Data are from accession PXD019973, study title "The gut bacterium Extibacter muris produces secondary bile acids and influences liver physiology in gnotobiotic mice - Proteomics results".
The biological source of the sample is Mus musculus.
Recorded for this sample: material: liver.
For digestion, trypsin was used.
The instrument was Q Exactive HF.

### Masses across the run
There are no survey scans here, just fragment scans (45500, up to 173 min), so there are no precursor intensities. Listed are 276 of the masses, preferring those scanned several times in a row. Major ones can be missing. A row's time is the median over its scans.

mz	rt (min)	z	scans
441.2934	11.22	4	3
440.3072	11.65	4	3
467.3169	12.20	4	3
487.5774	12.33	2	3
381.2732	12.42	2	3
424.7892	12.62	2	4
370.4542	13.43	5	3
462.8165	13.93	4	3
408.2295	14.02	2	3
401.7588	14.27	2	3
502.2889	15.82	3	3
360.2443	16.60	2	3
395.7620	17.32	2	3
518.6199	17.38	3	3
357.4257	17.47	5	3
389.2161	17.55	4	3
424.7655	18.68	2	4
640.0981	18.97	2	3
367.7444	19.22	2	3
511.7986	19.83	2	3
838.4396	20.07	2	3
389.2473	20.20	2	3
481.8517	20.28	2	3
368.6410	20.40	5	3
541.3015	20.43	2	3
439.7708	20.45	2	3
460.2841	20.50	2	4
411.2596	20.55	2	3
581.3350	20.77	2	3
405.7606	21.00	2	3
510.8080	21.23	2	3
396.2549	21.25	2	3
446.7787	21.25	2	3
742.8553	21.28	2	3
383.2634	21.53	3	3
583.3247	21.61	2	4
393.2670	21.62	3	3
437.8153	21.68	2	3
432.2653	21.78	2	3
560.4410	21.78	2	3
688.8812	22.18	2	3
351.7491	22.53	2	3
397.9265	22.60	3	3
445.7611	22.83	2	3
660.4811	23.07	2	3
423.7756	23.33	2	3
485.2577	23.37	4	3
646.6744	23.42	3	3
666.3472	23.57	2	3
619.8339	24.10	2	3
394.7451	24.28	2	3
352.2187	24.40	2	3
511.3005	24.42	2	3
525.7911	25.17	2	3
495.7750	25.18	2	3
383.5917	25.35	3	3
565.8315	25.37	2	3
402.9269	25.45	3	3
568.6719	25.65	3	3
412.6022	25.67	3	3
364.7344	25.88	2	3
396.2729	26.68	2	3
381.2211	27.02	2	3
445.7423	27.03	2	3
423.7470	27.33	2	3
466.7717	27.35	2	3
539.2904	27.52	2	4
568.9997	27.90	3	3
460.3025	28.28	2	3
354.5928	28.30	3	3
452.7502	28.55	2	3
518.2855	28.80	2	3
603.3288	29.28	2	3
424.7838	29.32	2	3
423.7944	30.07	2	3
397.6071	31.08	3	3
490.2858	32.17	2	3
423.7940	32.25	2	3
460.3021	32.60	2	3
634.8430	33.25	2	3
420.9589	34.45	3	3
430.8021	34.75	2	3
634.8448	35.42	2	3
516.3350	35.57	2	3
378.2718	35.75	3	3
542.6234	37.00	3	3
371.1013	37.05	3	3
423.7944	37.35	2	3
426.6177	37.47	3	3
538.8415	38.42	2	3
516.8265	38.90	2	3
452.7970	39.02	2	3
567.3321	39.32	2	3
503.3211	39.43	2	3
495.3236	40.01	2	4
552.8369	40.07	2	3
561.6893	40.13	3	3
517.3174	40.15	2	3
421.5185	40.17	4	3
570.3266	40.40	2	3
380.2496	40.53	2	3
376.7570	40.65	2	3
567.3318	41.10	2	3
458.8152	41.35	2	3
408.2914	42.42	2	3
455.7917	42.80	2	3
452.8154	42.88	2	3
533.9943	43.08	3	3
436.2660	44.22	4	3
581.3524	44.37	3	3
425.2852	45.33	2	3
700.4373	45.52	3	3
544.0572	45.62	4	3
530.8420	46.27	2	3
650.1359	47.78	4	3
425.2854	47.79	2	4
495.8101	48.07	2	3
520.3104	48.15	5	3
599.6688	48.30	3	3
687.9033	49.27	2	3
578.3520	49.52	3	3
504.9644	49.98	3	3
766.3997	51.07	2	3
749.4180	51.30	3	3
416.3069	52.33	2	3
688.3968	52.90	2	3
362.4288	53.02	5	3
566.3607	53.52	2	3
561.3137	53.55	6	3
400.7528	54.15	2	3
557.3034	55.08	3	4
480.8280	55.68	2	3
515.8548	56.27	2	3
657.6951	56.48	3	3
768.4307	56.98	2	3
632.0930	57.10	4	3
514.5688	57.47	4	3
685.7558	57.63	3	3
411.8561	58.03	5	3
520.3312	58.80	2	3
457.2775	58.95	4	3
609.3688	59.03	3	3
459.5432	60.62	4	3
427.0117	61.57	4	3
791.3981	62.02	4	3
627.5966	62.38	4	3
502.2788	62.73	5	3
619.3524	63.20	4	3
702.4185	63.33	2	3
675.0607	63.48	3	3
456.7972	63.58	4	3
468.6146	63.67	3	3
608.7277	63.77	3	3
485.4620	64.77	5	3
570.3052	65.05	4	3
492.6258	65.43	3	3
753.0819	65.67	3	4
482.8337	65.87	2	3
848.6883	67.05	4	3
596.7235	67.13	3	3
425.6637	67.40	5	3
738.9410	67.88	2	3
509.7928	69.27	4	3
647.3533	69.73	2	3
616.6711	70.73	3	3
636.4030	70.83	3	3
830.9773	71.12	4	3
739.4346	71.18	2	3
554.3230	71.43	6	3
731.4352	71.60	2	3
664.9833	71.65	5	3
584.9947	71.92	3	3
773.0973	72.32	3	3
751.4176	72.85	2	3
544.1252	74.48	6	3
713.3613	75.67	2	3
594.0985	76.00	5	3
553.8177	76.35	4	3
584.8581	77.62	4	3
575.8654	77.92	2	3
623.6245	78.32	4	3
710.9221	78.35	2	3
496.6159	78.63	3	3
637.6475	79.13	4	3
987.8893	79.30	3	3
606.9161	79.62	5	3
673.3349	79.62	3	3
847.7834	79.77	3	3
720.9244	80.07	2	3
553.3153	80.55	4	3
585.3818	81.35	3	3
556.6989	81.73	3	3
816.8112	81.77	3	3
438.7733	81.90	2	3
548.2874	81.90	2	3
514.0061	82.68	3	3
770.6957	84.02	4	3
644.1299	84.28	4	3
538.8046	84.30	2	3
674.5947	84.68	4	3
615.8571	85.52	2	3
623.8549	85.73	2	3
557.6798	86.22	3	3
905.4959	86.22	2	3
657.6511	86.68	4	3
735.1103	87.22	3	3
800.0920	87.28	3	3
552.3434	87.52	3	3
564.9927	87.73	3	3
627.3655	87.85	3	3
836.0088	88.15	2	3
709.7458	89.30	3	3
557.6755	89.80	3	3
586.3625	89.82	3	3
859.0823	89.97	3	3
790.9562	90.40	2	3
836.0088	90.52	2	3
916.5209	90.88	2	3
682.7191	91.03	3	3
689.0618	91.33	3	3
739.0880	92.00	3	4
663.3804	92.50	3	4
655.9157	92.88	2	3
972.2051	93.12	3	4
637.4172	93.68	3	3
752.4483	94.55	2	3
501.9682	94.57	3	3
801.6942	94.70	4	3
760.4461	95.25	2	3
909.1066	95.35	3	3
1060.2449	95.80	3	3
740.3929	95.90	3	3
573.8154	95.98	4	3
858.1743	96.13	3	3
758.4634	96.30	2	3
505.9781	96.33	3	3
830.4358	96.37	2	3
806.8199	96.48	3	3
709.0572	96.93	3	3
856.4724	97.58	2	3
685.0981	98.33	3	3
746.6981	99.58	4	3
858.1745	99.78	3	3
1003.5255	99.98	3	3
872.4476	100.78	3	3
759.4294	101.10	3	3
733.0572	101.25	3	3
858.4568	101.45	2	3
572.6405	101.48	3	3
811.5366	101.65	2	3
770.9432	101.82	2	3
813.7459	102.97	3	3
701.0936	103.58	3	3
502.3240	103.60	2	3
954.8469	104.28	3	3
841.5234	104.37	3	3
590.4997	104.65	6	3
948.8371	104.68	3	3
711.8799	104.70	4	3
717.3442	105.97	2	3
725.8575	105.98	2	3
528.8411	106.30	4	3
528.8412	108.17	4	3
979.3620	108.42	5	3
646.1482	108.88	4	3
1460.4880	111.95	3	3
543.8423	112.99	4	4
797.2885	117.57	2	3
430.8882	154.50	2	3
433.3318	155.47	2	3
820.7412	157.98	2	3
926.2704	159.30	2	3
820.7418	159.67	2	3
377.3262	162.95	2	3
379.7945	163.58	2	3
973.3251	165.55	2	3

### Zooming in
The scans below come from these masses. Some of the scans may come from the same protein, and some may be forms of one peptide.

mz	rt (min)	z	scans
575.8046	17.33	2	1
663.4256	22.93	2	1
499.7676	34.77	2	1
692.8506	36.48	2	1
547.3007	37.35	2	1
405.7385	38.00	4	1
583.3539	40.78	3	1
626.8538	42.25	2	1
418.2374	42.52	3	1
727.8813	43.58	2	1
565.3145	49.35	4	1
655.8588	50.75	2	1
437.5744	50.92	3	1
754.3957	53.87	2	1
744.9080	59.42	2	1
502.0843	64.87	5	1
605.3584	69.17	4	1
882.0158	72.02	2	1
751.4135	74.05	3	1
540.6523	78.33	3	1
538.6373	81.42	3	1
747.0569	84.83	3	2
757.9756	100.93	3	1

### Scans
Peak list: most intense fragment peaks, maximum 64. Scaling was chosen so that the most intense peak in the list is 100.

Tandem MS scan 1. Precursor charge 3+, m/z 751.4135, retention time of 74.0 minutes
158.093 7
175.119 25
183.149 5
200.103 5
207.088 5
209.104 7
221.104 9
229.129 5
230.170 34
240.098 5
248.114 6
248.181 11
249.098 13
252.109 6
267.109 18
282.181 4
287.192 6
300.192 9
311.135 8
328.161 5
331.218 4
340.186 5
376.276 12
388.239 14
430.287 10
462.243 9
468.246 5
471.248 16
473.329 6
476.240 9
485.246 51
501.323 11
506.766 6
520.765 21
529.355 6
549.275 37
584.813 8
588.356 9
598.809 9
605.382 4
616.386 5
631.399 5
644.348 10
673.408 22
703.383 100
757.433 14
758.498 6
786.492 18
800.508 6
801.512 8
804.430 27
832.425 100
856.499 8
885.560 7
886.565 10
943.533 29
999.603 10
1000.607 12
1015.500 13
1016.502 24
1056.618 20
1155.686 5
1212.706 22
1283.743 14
Match: [TMT6plex]-GTLSDEHAGVISVLAQQAAR
Assignment confidence: 99%
Alternatives: -
From: Ragulator complex protein LAMTOR5 (Lamtor5, Q9D1L9)
Matched peaks:
- 158.093: y1-NH3
- 175.119: y1
- 200.103: AQ internal
- 209.104: HA internal
- 229.129: y2-NH3
- 230.170: intact tag
- 249.098: EH-H2O internal
- 267.109: EH internal
- 282.181: VIS-H2O internal
- 287.192: b1
- 300.192: VIS internal
- 328.161: AQQ internal
- 388.239: b2
- 473.329: a3
- 476.240: b7-H2O(2+)
- 485.246: b7(2+)
- 501.323: b3
- 520.765: b8(2+)
- 549.275: b9(2+)
- 588.356: b4
- 598.809: b10(2+)
- 644.348: y6
- 703.383: b5
- 757.433: y7
- 804.430: a6
- 832.425: b6
- 856.499: y8
- 943.533: y9
- 1056.618: y10
- 1155.686: y11
- 1212.706: y12
- 1283.743: y13

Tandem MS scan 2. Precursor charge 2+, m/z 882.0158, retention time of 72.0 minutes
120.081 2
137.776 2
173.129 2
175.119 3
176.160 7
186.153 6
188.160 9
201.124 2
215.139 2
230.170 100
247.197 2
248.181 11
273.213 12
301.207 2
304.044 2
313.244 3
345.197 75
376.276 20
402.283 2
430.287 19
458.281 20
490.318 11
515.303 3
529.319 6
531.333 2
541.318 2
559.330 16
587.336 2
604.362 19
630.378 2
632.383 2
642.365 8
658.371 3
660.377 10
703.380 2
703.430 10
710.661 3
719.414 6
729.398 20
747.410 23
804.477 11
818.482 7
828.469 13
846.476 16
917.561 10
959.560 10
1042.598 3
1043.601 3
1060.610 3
Match: [TMT6plex]-DITTSVLTVNNK[TMT6plex]
Assignment confidence: 99%
Alternatives: -
From: Glycine N-methyltransferase (Gnmt, Q9QXF8)
Matched peaks:
- 173.129: TV-CO internal
- 201.124: TV internal
- 215.139: IT internal
- 230.170: intact tag
- 345.197: b1
- 376.276: y1
- 430.287: a2
- 458.281: b2
- 490.318: y2
- 531.333: a3
- 541.318: b3-H2O
- 559.330: b3
- 587.336: y3-NH3
- 604.362: y3
- 632.383: a4
- 642.365: b4-H2O
- 660.377: b4
- 703.430: y4
- 719.414: a5
- 729.398: b5-H2O
- 747.410: b5
- 804.477: y5
- 818.482: a6
- 828.469: b6-H2O
- 846.476: b6
- 917.561: y6
- 959.560: b7
- 1042.598: b8-H2O
- 1043.601: b8-H2O iso1
- 1060.610: b8

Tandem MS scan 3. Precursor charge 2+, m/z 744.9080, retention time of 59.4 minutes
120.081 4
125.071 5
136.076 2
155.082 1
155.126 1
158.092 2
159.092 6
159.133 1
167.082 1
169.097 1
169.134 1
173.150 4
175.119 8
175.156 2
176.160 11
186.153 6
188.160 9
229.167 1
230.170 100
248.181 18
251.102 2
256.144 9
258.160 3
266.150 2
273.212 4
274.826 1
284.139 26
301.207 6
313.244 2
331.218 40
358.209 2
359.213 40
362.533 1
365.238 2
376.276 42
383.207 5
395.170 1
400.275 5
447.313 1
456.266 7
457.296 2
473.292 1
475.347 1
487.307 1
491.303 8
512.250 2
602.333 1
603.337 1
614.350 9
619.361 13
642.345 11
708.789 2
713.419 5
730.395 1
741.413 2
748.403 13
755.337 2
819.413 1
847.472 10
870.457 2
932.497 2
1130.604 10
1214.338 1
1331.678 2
Match: [TMT6plex]-EPWVEQDK[TMT6plex]
Assignment confidence: 99%
Alternatives: -
From: 4-hydroxyphenylpyruvate dioxygenase (Hpd, P49429)
Matched peaks:
- 159.092: Imm-W
- 230.170: intact tag
- 256.144: PW-CO internal
- 284.139: PW internal
- 331.218: a1
- 359.213: b1
- 376.276: y1
- 383.207: PWV internal
- 456.266: b2
- 473.292: y2-H2O
- 491.303: y2
- 512.250: PWVE internal
- 602.333: y3-NH3
- 614.350: a3
- 619.361: y3
- 642.345: b3
- 713.419: a4
- 730.395: y4-H2O
- 741.413: b4
- 748.403: y4
- 755.337: PWVEQD internal
- 847.472: y5
- 870.457: b5
- 1130.604: y7

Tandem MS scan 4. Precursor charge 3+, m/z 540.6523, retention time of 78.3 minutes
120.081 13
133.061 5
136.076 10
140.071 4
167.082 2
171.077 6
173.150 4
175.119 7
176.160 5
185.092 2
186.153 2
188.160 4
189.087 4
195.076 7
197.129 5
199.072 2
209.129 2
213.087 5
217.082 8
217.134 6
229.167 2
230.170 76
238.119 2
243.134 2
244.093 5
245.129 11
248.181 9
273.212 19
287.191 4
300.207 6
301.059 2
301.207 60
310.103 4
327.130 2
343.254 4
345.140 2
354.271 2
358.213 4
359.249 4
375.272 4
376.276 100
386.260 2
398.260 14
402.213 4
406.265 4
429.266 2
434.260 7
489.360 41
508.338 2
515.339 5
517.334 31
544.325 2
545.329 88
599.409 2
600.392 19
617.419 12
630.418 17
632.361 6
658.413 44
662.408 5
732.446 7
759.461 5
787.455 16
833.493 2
Match: [TMT6plex]-APFLETDQLK[TMT6plex]
Assignment confidence: 99%
Alternatives: -
From: CD166 antigen (Alcam, Q61490)
Matched peaks:
- 120.081: Imm-F
- 189.087: TD-CO internal
- 199.072: TD-H2O internal
- 217.082: TD internal
- 217.134: PF-CO internal
- 230.170: intact tag
- 243.134: LE internal
- 244.093: DQ internal
- 245.129: PF internal
- 273.212: a1
- 301.207: b1
- 327.130: TDQ-H2O internal
- 345.140: TDQ internal
- 358.213: y4-NH3(2+)
- 359.249: y1-NH3
- 376.276: y1
- 398.260: b2
- 489.360: y2
- 517.334: a3
- 545.329: b3
- 599.409: y3-H2O
- 600.392: y3-NH3
- 617.419: y3
- 630.418: a4
- 658.413: b4
- 732.446: y4
- 759.461: a5
- 787.455: b5
- 833.493: y5

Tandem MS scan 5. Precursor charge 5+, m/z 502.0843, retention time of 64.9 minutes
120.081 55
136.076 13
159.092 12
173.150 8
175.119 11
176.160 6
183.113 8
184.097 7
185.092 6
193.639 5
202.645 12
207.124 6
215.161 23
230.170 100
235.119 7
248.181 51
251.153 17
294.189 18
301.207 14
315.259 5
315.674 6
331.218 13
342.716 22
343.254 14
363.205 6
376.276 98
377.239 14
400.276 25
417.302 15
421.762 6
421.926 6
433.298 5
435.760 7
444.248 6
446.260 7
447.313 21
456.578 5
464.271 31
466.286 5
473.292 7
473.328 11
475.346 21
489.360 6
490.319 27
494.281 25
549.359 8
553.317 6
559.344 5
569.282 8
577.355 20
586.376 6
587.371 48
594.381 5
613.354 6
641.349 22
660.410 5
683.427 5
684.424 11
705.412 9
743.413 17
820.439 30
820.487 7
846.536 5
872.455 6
Match: unidentified

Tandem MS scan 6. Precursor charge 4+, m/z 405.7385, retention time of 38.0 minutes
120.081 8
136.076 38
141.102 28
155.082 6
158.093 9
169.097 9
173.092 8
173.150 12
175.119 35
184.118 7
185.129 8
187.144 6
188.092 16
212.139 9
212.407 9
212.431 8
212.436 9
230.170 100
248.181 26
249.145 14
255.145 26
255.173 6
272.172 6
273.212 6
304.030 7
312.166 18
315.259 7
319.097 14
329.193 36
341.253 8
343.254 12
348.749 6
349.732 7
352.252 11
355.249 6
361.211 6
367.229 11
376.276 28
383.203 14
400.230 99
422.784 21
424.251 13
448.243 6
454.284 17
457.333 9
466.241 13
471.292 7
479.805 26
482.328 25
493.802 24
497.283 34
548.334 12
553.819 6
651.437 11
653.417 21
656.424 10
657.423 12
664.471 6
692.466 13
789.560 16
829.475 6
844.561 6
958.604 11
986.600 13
Match: [TMT6plex]-LRPLYNHPAGPR
Assignment confidence: 99%
Alternatives: -
From: Mitochondrial pyruvate carrier 2 (Mpc2, Q9D023)
Matched peaks:
- 136.076: Imm-Y
- 141.102: PA-CO internal
- 155.082: GP internal
- 158.093: y1-NH3
- 169.097: PA internal
- 175.119: y1
- 230.170: intact tag
- 249.145: y5(2+)
- 255.145: y2-NH3
- 272.172: y2
- 312.166: y3-NH3
- 315.259: a1
- 329.193: y3
- 343.254: b1
- 355.249: b4(2+)
- 383.203: y4-NH3
- 400.230: y4
- 482.328: b2-NH3
- 493.802: b6(2+)
- 497.283: y5
- 553.819: b7-NH3(2+)
- 692.466: b4-NH3
- 958.604: a6
- 986.600: b6

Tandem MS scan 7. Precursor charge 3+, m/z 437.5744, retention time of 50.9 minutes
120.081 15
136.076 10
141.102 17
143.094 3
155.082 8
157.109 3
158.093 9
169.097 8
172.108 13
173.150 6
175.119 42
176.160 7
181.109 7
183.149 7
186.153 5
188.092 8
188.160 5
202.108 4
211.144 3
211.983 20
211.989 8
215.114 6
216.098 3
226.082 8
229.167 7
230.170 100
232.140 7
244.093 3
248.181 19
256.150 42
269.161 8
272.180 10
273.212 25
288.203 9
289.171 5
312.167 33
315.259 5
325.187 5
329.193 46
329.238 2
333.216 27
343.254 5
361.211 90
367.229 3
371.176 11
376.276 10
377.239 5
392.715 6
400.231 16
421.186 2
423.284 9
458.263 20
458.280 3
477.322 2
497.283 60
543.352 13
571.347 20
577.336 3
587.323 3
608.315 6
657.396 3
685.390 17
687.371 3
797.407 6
Match: [TMT6plex]-MPINEPAPGR
Assignment confidence: 99%
Alternatives: -
From: 4-hydroxyphenylpyruvate dioxygenase (Hpd, P49429)
Matched peaks:
- 141.102: PA-CO internal
- 155.082: PG internal
- 157.109: y1-H2O
- 158.093: y1-NH3
- 169.097: PA internal
- 175.119: y1
- 183.149: PI-CO internal
- 211.144: PI internal
- 215.114: y2-NH3
- 216.098: NE-CO internal
- 226.082: NE-H2O internal
- 230.170: intact tag
- 232.140: y2
- 244.093: NE internal
- 312.167: y3-NH3
- 325.187: PIN internal
- 329.193: y3
- 333.216: a1
- 361.211: b1
- 400.231: y4
- 458.263: b2
- 497.283: y5
- 543.352: a3
- 571.347: b3
- 608.315: y6-H2O
- 657.396: a4
- 685.390: b4
- 797.407: b5-NH3

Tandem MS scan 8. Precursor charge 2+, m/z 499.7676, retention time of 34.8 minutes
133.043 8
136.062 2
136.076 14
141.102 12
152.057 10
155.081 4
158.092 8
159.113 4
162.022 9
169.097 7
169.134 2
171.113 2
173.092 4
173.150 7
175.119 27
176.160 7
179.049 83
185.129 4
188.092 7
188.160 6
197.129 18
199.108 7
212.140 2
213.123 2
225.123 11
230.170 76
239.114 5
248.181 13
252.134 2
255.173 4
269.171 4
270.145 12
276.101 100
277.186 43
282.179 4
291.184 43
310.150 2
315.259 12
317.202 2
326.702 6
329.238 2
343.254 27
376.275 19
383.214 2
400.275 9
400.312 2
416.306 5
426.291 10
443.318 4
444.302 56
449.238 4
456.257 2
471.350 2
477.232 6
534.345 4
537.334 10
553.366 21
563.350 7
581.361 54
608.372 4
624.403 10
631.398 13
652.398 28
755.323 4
Match: [TMT6plex]-LTHAAPC[Carbamidomethyl]
Assignment confidence: 98%
Alternatives: -
From: Glutaredoxin-3 (Glrx3, Q9CQM9)
Matched peaks:
- 133.043: Imm-C(cam)
- 141.102: AP-CO internal
- 169.097: AP internal
- 179.049: y1
- 230.170: intact tag
- 239.114: TH internal
- 276.101: y2
- 310.150: THA internal
- 315.259: a1
- 326.702: b4(2+)
- 343.254: b1
- 416.306: a2
- 426.291: b2-H2O
- 444.302: b2
- 553.366: a3
- 563.350: b3-H2O
- 581.361: b3
- 624.403: a4
- 652.398: b4

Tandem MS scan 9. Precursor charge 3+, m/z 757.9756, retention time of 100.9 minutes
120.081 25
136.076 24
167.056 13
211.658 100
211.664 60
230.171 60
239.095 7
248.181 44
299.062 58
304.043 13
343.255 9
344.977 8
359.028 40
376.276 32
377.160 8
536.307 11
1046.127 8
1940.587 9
Match: none found

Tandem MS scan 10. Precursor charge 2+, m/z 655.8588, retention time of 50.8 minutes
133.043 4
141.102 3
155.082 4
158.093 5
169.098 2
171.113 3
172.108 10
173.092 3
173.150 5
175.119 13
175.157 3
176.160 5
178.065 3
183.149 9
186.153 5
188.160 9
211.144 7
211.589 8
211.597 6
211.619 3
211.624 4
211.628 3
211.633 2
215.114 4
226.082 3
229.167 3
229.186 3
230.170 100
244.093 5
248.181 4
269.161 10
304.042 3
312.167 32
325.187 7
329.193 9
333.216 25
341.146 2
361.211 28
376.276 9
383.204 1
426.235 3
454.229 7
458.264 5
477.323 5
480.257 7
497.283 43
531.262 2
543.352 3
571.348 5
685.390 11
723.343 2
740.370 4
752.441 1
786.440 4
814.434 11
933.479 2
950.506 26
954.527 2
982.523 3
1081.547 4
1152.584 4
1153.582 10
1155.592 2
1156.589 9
The same neutral mass as scan 7, at another charge and at about the same time. Recurring here: that scan's b1, b2, b3, b4, y1, y3 and y5.
Match: [TMT6plex]-MPINEPAPGR
Assignment confidence: 99%
Alternatives: -
From: 4-hydroxyphenylpyruvate dioxygenase (Hpd, P49429)
Matched peaks:
- 141.102: PA-CO internal
- 155.082: PG internal
- 158.093: y1-NH3
- 169.098: PA internal
- 175.119: y1
- 183.149: PI-CO internal
- 211.144: PI internal
- 215.114: y2-NH3
- 226.082: NE-H2O internal
- 230.170: intact tag
- 244.093: NE internal
- 312.167: y3-NH3
- 325.187: PIN internal
- 329.193: y3
- 333.216: a1
- 341.146: NEP internal
- 361.211: b1
- 383.204: y4-NH3
- 454.229: PINE internal
- 458.264: b2
- 480.257: y5-NH3
- 497.283: y5
- 543.352: a3
- 571.348: b3
- 685.390: b4
- 723.343: y7-NH3
- 740.370: y7
- 786.440: a5
- 814.434: b5
- 933.479: y9-NH3
- 950.506: y9
- 954.527: a7
- 982.523: b7

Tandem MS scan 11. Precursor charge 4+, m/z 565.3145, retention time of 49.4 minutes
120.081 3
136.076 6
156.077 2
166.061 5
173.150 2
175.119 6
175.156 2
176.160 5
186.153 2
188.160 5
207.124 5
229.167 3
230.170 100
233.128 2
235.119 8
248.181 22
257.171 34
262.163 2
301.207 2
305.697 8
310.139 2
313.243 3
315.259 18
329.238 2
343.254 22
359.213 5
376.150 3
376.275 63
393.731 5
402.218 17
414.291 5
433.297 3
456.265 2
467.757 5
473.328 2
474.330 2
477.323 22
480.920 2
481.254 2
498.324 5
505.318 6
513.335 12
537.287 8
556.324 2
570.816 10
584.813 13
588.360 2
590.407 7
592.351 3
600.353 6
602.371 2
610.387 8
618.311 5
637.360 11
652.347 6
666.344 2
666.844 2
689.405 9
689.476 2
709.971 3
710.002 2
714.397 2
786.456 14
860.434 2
Match: [TMT6plex]-LAADNSK[TMT6plex]DPYDPHK[TMT6plex]
Assignment confidence: 99%
Alternatives: -
From: Interferon regulatory factor 3 (Irf3, P70671)
Matched peaks:
- 136.076: Imm-Y
- 230.170: intact tag
- 257.171: y2(2+)
- 305.697: y3(2+)
- 315.259: a1
- 343.254: b1
- 376.150: DPY internal
- 376.275: y1
- 414.291: b2
- 513.335: y2
- 600.353: b4
- 610.387: y3
- 637.360: b8(2+)
- 714.397: b5

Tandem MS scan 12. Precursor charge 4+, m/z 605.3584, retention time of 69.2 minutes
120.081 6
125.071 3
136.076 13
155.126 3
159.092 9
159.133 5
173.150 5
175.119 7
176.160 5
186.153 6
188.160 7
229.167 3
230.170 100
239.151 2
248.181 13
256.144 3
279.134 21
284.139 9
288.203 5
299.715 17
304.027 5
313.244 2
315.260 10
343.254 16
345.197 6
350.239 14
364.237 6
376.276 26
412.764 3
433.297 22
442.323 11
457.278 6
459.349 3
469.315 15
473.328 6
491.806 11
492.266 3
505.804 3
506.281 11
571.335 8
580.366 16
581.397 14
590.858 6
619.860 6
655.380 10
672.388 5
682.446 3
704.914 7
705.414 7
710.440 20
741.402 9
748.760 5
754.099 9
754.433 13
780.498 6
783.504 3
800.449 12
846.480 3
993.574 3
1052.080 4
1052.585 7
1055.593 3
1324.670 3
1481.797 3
Match: [TMT6plex]-IVREPWVEQDK[TMT6plex]FGK[TMT6plex]
Assignment confidence: 99%
Alternatives: -
From: 4-hydroxyphenylpyruvate dioxygenase (Hpd, P49429)
Matched peaks:
- 120.081: Imm-F
- 159.092: Imm-W
- 230.170: intact tag
- 299.715: b3(2+)
- 315.260: a1
- 343.254: b1
- 364.237: b4(2+)
- 376.276: y1
- 412.764: b5(2+)
- 433.297: y2
- 442.323: b2
- 469.315: y4(2+)
- 505.804: b6(2+)
- 580.366: y3
- 581.397: b3-NH3
- 590.858: y6(2+)
- 619.860: b8(2+)
- 655.380: y7(2+)
- 704.914: y8(2+)
- 705.414: y8(2+) iso1
- 710.440: b4-NH3
- 741.402: b10(2+)
- 846.480: y10(2+)
- 993.574: b12(2+)
- 1481.797: b10

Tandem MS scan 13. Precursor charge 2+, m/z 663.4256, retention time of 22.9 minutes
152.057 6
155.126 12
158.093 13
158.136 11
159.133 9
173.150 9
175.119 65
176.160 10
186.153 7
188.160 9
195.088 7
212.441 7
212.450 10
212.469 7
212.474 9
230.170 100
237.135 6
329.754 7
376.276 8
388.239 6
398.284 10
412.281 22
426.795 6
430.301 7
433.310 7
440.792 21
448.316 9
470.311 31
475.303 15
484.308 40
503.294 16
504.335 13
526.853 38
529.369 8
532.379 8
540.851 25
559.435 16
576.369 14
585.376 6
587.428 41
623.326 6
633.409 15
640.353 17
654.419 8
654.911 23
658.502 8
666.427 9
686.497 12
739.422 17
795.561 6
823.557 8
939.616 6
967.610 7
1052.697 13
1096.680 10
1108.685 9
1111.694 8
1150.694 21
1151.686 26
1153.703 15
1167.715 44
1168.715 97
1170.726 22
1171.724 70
Match: [TMT6plex]-K[TMT6plex]VHGSLAR
Assignment confidence: 99%
Alternatives: -
From: Ubiquitin-like FUBI-ribosomal protein eS30 fusion protein (Fau, P62862)
Matched peaks:
- 158.093: y1-NH3
- 175.119: y1
- 230.170: intact tag
- 440.792: b4(2+)
- 475.303: b5-H2O(2+)
- 484.308: b5(2+)
- 503.294: y5
- 540.851: b6(2+)
- 559.435: a1
- 576.369: b7(2+)
- 587.428: b1
- 623.326: y6-NH3
- 640.353: y6
- 654.419: precursor-H2O(2+)
- 654.911: precursor-NH3(2+)
- 658.502: a2
- 686.497: b2
- 739.422: y7
- 795.561: a3
- 823.557: b3
- 939.616: a5
- 967.610: b5

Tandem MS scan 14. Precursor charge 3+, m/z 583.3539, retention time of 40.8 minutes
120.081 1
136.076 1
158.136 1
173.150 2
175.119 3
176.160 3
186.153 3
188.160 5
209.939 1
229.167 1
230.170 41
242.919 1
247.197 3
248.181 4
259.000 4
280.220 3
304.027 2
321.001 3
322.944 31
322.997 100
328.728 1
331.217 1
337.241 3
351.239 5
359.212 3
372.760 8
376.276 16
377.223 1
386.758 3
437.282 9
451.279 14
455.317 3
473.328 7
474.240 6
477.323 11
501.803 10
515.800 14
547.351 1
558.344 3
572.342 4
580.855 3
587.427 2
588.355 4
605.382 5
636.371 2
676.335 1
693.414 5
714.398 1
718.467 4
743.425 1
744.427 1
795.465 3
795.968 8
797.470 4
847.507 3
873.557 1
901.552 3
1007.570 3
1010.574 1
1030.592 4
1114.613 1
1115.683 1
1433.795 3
Match: [TMT6plex]-K[TMT6plex]NAEELQTK[TMT6plex]
Assignment confidence: 99%
Alternatives: -
From: Apolipoprotein A-IV (Apoa4, P06728)
Matched peaks:
- 230.170: intact tag
- 351.239: b2(2+)
- 376.276: y1
- 386.758: b3(2+)
- 451.279: b4(2+)
- 477.323: y2
- 515.800: b5(2+)
- 572.342: b6(2+)
- 587.427: b1
- 588.355: y3-NH3
- 605.382: y3
- 636.371: b7(2+)
- 718.467: y4
- 847.507: y5
- 873.557: a4
- 901.552: b4
- 1030.592: b5

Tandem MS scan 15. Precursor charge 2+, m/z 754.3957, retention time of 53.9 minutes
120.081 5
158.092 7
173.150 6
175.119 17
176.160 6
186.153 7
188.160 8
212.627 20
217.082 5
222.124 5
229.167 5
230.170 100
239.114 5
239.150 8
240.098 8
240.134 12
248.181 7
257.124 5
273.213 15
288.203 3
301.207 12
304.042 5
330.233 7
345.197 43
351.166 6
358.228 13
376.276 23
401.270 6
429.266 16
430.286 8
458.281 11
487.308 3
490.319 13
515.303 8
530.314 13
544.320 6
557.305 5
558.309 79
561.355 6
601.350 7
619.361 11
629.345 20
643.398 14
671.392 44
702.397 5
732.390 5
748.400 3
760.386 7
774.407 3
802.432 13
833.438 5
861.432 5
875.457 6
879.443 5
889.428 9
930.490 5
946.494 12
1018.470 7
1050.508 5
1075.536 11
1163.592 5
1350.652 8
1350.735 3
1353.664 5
Match: [TMT6plex]-DLGNMEENK[TMT6plex]
Assignment confidence: 99%
Alternatives: -
From: CD166 antigen (Alcam, Q61490)
Matched peaks:
- 230.170: intact tag
- 345.197: b1
- 376.276: y1
- 430.286: a2
- 458.281: b2
- 487.308: a3
- 490.319: y2
- 515.303: b3
- 601.350: y3-H2O
- 619.361: y3
- 629.345: b4
- 732.390: a5
- 748.400: y4
- 760.386: b5
- 861.432: y5-H2O
- 879.443: y5
- 889.428: b6
- 1018.470: b7
- 1050.508: y7
- 1163.592: y8

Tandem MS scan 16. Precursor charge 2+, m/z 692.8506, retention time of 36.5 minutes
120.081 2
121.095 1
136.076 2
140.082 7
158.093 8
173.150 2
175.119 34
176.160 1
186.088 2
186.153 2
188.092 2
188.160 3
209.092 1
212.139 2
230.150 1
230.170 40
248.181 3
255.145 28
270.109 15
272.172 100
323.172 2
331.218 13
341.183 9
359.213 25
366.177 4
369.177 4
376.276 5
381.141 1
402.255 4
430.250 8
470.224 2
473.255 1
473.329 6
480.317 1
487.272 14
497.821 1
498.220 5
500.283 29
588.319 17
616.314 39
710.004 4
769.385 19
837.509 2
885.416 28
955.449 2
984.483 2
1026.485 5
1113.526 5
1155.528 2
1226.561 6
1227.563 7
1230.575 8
Match: [TMT6plex]-EAGEPGDVEPR
Assignment confidence: 99%
Alternatives: -
From: Ras GTPase-activating protein-binding protein 1 (G3bp1, P97855)
Matched peaks:
- 158.093: y1-NH3
- 175.119: y1
- 230.170: intact tag
- 255.145: y2-NH3
- 270.109: PGD internal
- 272.172: y2
- 331.218: a1
- 359.213: b1
- 369.177: PGDV internal
- 402.255: a2
- 430.250: b2
- 487.272: b3
- 498.220: PGDVE internal
- 500.283: y4
- 588.319: a4
- 616.314: b4
- 769.385: y7
- 885.416: b7
- 955.449: y9
- 984.483: b8
- 1026.485: y10
- 1113.526: b9

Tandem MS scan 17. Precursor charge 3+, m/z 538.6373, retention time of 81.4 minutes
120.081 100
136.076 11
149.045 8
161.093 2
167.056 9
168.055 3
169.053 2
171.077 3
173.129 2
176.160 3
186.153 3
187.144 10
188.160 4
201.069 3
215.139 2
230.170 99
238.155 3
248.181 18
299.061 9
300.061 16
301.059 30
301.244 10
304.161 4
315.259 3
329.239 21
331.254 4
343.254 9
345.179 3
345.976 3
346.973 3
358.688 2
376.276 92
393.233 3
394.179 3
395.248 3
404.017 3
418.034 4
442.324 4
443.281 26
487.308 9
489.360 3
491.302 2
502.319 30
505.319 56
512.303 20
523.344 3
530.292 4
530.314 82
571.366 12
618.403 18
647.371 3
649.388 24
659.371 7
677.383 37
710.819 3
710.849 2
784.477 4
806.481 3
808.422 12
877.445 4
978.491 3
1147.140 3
Match: [TMT6plex]-VNSFMSTLEK[TMT6plex]
Assignment confidence: 99%
Alternatives: -
From: Apolipoprotein A-IV (Apoa4, P06728)
Matched peaks:
- 120.081: Imm-F
- 187.144: TL-CO internal
- 215.139: TL internal
- 230.170: intact tag
- 301.244: a1
- 329.239: b1
- 376.276: y1
- 443.281: b2
- 487.308: y2-H2O
- 502.319: a3
- 505.319: y2
- 512.303: b3-H2O
- 530.314: b3
- 618.403: y3
- 649.388: a4
- 659.371: b4-H2O
- 677.383: b4
- 806.481: y5
- 808.422: b5
- 877.445: b6-H2O
- 978.491: b7-H2O

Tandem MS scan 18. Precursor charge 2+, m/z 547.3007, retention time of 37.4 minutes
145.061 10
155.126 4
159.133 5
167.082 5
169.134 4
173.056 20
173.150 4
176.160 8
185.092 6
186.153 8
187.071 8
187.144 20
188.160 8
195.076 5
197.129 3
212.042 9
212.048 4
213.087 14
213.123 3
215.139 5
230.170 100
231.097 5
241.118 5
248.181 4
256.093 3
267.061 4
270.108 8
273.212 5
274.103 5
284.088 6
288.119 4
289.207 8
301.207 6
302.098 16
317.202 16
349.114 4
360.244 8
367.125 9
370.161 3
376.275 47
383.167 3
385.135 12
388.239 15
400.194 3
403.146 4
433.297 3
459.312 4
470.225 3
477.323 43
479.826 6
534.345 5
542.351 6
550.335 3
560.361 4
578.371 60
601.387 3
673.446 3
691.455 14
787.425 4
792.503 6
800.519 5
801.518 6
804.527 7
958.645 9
Match: DGETLTTK[TMT6plex]
Assignment confidence: 99%
Alternatives: -
From: Adrenodoxin, mitochondrial (Fdx1, P46656)
Matched peaks:
- 145.061: a2
- 173.056: b2
- 187.071: GE internal
- 187.144: TL-CO internal
- 197.129: TL-H2O internal
- 213.087: ET-H2O internal
- 215.139: TL internal
- 230.170: intact tag
- 231.097: ET internal
- 270.108: GET-H2O internal
- 274.103: a3
- 284.088: b3-H2O
- 288.119: GET internal
- 302.098: b3
- 376.275: y1
- 385.135: b4-H2O
- 388.239: y5-NH3(2+)
- 403.146: b4
- 459.312: y2-H2O
- 477.323: y2
- 560.361: y3-H2O
- 578.371: y3
- 673.446: y4-H2O
- 691.455: y4
- 792.503: y5

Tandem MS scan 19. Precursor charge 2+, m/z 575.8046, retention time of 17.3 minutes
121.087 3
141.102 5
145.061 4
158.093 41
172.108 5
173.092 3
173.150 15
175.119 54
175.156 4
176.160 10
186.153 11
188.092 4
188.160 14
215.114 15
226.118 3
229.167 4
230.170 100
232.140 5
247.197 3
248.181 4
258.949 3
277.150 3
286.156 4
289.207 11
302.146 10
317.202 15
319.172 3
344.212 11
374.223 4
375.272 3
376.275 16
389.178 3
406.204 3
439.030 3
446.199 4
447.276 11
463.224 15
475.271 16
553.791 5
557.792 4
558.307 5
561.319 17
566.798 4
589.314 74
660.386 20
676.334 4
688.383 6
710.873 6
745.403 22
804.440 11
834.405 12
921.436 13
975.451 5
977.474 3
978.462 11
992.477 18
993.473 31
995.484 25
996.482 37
Match: [TMT6plex]-SGTNVGSSGR
Assignment confidence: 99%
Alternatives: -
From: Protein transport protein Sec61 subunit beta (Sec61b, Q9CQS8)
Matched peaks:
- 145.061: GS internal
- 158.093: y1-NH3
- 175.119: y1
- 215.114: y2-NH3
- 230.170: intact tag
- 232.140: y2
- 289.207: a1
- 302.146: y3-NH3
- 317.202: b1
- 319.172: y3
- 374.223: b2
- 389.178: y4-NH3
- 406.204: y4
- 446.199: y5-NH3
- 447.276: a3
- 463.224: y5
- 475.271: b3
- 561.319: a4
- 566.798: precursor-H2O(2+)
- 589.314: b4
- 660.386: a5
- 676.334: y7
- 688.383: b5
- 745.403: b6
- 834.405: y9

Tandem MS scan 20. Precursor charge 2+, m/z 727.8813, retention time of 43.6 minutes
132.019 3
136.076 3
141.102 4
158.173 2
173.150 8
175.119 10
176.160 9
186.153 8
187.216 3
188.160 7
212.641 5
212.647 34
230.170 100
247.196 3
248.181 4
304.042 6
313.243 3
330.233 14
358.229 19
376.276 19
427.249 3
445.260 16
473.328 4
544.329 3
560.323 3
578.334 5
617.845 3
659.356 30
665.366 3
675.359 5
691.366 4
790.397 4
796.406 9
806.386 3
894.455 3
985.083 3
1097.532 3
Match: [TMT6plex]-QSVDMSK[TMT6plex]N[Deamidated]S
Assignment confidence: 99%
Alternatives: -
From: Adrenodoxin, mitochondrial (Fdx1, P46656)
Matched peaks:
- 230.170: intact tag
- 330.233: a1
- 358.229: b1
- 427.249: b2-H2O
- 445.260: b2
- 544.329: b3
- 560.323: y3-H2O
- 578.334: y3
- 617.845: b7(2+)
- 659.356: b4
- 665.366: y4
- 675.359: b8(2+)
- 691.366: DMSK[TMT6plex] internal
- 790.397: b5
- 796.406: y5
- 1097.532: y8

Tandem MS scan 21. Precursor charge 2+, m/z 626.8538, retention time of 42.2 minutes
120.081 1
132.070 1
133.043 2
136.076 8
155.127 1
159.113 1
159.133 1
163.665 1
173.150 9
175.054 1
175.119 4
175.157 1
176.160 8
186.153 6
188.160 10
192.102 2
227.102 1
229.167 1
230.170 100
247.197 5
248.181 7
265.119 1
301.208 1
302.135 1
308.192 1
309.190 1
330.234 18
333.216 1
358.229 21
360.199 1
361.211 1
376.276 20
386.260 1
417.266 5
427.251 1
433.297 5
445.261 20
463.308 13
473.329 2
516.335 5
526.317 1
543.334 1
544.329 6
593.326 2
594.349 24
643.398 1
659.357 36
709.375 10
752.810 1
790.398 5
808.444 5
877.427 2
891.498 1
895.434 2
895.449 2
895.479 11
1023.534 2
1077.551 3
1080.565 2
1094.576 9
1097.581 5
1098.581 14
Compared with scan 20, this peptide measures about 202.06 Da lighter. Recurring here: scan 20's b1, b2, b3, b4 and b5. Moved by the same mass: scan 20's y3 to 376.276 (y1 here), y4 to 463.308 (y2 here), y5 to 594.349 (y3 here), y8 to 895.479 (y6 here).
Match: [TMT6plex]-QSVDMSK[TMT6plex]
Assignment confidence: 99%
Alternatives: -
From: Adrenodoxin, mitochondrial (Fdx1, P46656)
Matched peaks:
- 230.170: intact tag
- 302.135: SVD internal
- 330.234: a1
- 358.229: b1
- 376.276: y1
- 417.266: a2
- 427.251: b2-H2O
- 445.261: b2
- 463.308: y2
- 516.335: a3
- 526.317: b3-H2O
- 544.329: b3
- 594.349: y3
- 659.357: b4
- 709.375: y4
- 790.398: b5
- 808.444: y5
- 877.427: b6
- 895.479: y6

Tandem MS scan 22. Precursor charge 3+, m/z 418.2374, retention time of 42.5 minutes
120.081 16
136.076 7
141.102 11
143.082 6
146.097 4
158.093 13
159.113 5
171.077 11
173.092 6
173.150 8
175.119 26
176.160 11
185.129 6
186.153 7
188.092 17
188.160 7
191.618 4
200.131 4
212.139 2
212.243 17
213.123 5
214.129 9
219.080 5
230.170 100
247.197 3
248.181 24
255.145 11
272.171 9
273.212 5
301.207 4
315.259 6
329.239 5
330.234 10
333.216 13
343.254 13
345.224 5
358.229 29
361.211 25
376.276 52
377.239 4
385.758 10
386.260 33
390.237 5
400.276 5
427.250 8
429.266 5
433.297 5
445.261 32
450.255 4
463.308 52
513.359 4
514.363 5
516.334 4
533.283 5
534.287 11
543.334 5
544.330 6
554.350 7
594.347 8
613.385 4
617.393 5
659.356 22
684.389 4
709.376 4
Same neutral mass as scan 21, in a different charge state and at about the same time. Recurring here: that scan's b1, b2, b3, b4, y1, y2, y3 and y4.
Match: [TMT6plex]-QSVDMSK[TMT6plex]
Assignment confidence: 99%
Alternatives: -
From: Adrenodoxin, mitochondrial (Fdx1, P46656)
Matched peaks:
- 230.170: intact tag
- 330.234: a1
- 358.229: b1
- 376.276: y1
- 427.250: b2-H2O
- 445.261: b2
- 463.308: y2
- 516.334: a3
- 544.330: b3
- 594.347: y3
- 659.356: b4
- 709.376: y4

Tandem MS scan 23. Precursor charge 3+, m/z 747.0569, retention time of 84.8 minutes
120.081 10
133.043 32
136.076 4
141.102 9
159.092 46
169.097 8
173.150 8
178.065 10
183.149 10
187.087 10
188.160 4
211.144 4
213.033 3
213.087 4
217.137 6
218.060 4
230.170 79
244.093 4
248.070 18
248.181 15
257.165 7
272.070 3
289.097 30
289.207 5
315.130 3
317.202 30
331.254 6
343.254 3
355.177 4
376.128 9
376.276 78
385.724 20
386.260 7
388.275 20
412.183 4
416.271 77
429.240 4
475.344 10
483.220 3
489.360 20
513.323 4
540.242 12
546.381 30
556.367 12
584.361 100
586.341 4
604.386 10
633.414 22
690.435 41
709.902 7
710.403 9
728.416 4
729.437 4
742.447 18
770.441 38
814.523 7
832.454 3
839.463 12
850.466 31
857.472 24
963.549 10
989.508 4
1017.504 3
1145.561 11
Match: [TMT6plex]-SVPAWSC[Carbamidomethyl]QMIC[Carbamidomethyl]GSGLK[TMT6plex]
Assignment confidence: 90%
Alternatives: -
From: Acetyl-CoA acetyltransferase, cytosolic (Acat2, Q8CAY6)
Matched peaks:
- 133.043: Imm-C(cam)
- 141.102: PA-CO internal
- 159.092: Imm-W
- 169.097: PA internal
- 218.060: C[Carbamidomethyl]G internal
- 230.170: intact tag
- 248.070: SC[Carbamidomethyl] internal
- 289.097: C[Carbamidomethyl]Q internal
- 289.207: a1
- 317.202: b1
- 355.177: PAW internal
- 376.128: SC[Carbamidomethyl]Q internal
- 376.276: y1
- 388.275: a2
- 416.271: b2
- 489.360: y2
- 513.323: b3
- 546.381: y3
- 556.367: a4
- 584.361: b4
- 633.414: y4
- 690.435: y5
- 742.447: a5
- 770.441: b5
- 832.454: y6-H2O
- 839.463: b6-H2O
- 850.466: y6
- 857.472: b6
- 963.549: y7
- 989.508: a7
- 1017.504: b7
- 1145.561: b8

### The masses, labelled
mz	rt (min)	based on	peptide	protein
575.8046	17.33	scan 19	[TMT6plex]-SGTNVGSSGR	Sec61b
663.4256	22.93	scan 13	[TMT6plex]-K[TMT6plex]VHGSLAR	Fau
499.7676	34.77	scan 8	[TMT6plex]-LTHAAPC[Carbamidomethyl]	Glrx3
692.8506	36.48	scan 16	[TMT6plex]-EAGEPGDVEPR	G3bp1
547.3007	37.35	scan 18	DGETLTTK[TMT6plex]	Fdx1
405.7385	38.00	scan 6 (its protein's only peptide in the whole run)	[TMT6plex]-LRPLYNHPAGPR	Mpc2 (rests on one peptide)
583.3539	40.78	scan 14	[TMT6plex]-K[TMT6plex]NAEELQTK[TMT6plex]	Apoa4
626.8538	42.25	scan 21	[TMT6plex]-QSVDMSK[TMT6plex]	Fdx1
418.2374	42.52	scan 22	[TMT6plex]-QSVDMSK[TMT6plex]	Fdx1
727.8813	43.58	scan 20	[TMT6plex]-QSVDMSK[TMT6plex]N[Deamidated]S	Fdx1
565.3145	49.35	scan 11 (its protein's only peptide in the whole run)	[TMT6plex]-LAADNSK[TMT6plex]DPYDPHK[TMT6plex]	Irf3 (rests on one peptide)
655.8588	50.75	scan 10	[TMT6plex]-MPINEPAPGR	Hpd
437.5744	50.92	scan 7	[TMT6plex]-MPINEPAPGR	Hpd
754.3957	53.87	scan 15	[TMT6plex]-DLGNMEENK[TMT6plex]	Alcam
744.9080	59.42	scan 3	[TMT6plex]-EPWVEQDK[TMT6plex]	Hpd
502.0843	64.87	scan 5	unassigned	-
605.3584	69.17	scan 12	[TMT6plex]-IVREPWVEQDK[TMT6plex]FGK[TMT6plex]	Hpd
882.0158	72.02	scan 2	[TMT6plex]-DITTSVLTVNNK[TMT6plex]	Gnmt
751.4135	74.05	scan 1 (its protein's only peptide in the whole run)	[TMT6plex]-GTLSDEHAGVISVLAQQAAR	Lamtor5 (rests on one peptide)
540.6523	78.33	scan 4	[TMT6plex]-APFLETDQLK[TMT6plex]	Alcam
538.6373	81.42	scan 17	[TMT6plex]-VNSFMSTLEK[TMT6plex]	Apoa4
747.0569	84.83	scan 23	[TMT6plex]-SVPAWSC[Carbamidomethyl]QMIC[Carbamidomethyl]GSGLK[TMT6plex]	Acat2
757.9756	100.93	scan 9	unassigned	-

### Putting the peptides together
- Scans 3, 7, 10 and 12: 3 peptides of 4-hydroxyphenylpyruvate dioxygenase (Hpd, P49429). These scans cover residues 117-130 and 238-247 of its 393 residues.
- Scans 4 and 15: 2 peptides of CD166 antigen (Alcam, Q61490). These scans cover residues 143-152 and 564-572 of its 583 residues.
- Scans 14 and 17: 2 peptides of Apolipoprotein A-IV (Apoa4, P06728). These scans cover residues 247-255 and 351-360 of its 395 residues.
- Scans 18, 20, 21 and 22: 3 peptides of Adrenodoxin, mitochondrial (Fdx1, P46656). These scans cover residues 79-86 and 180-188 of its 188 residues.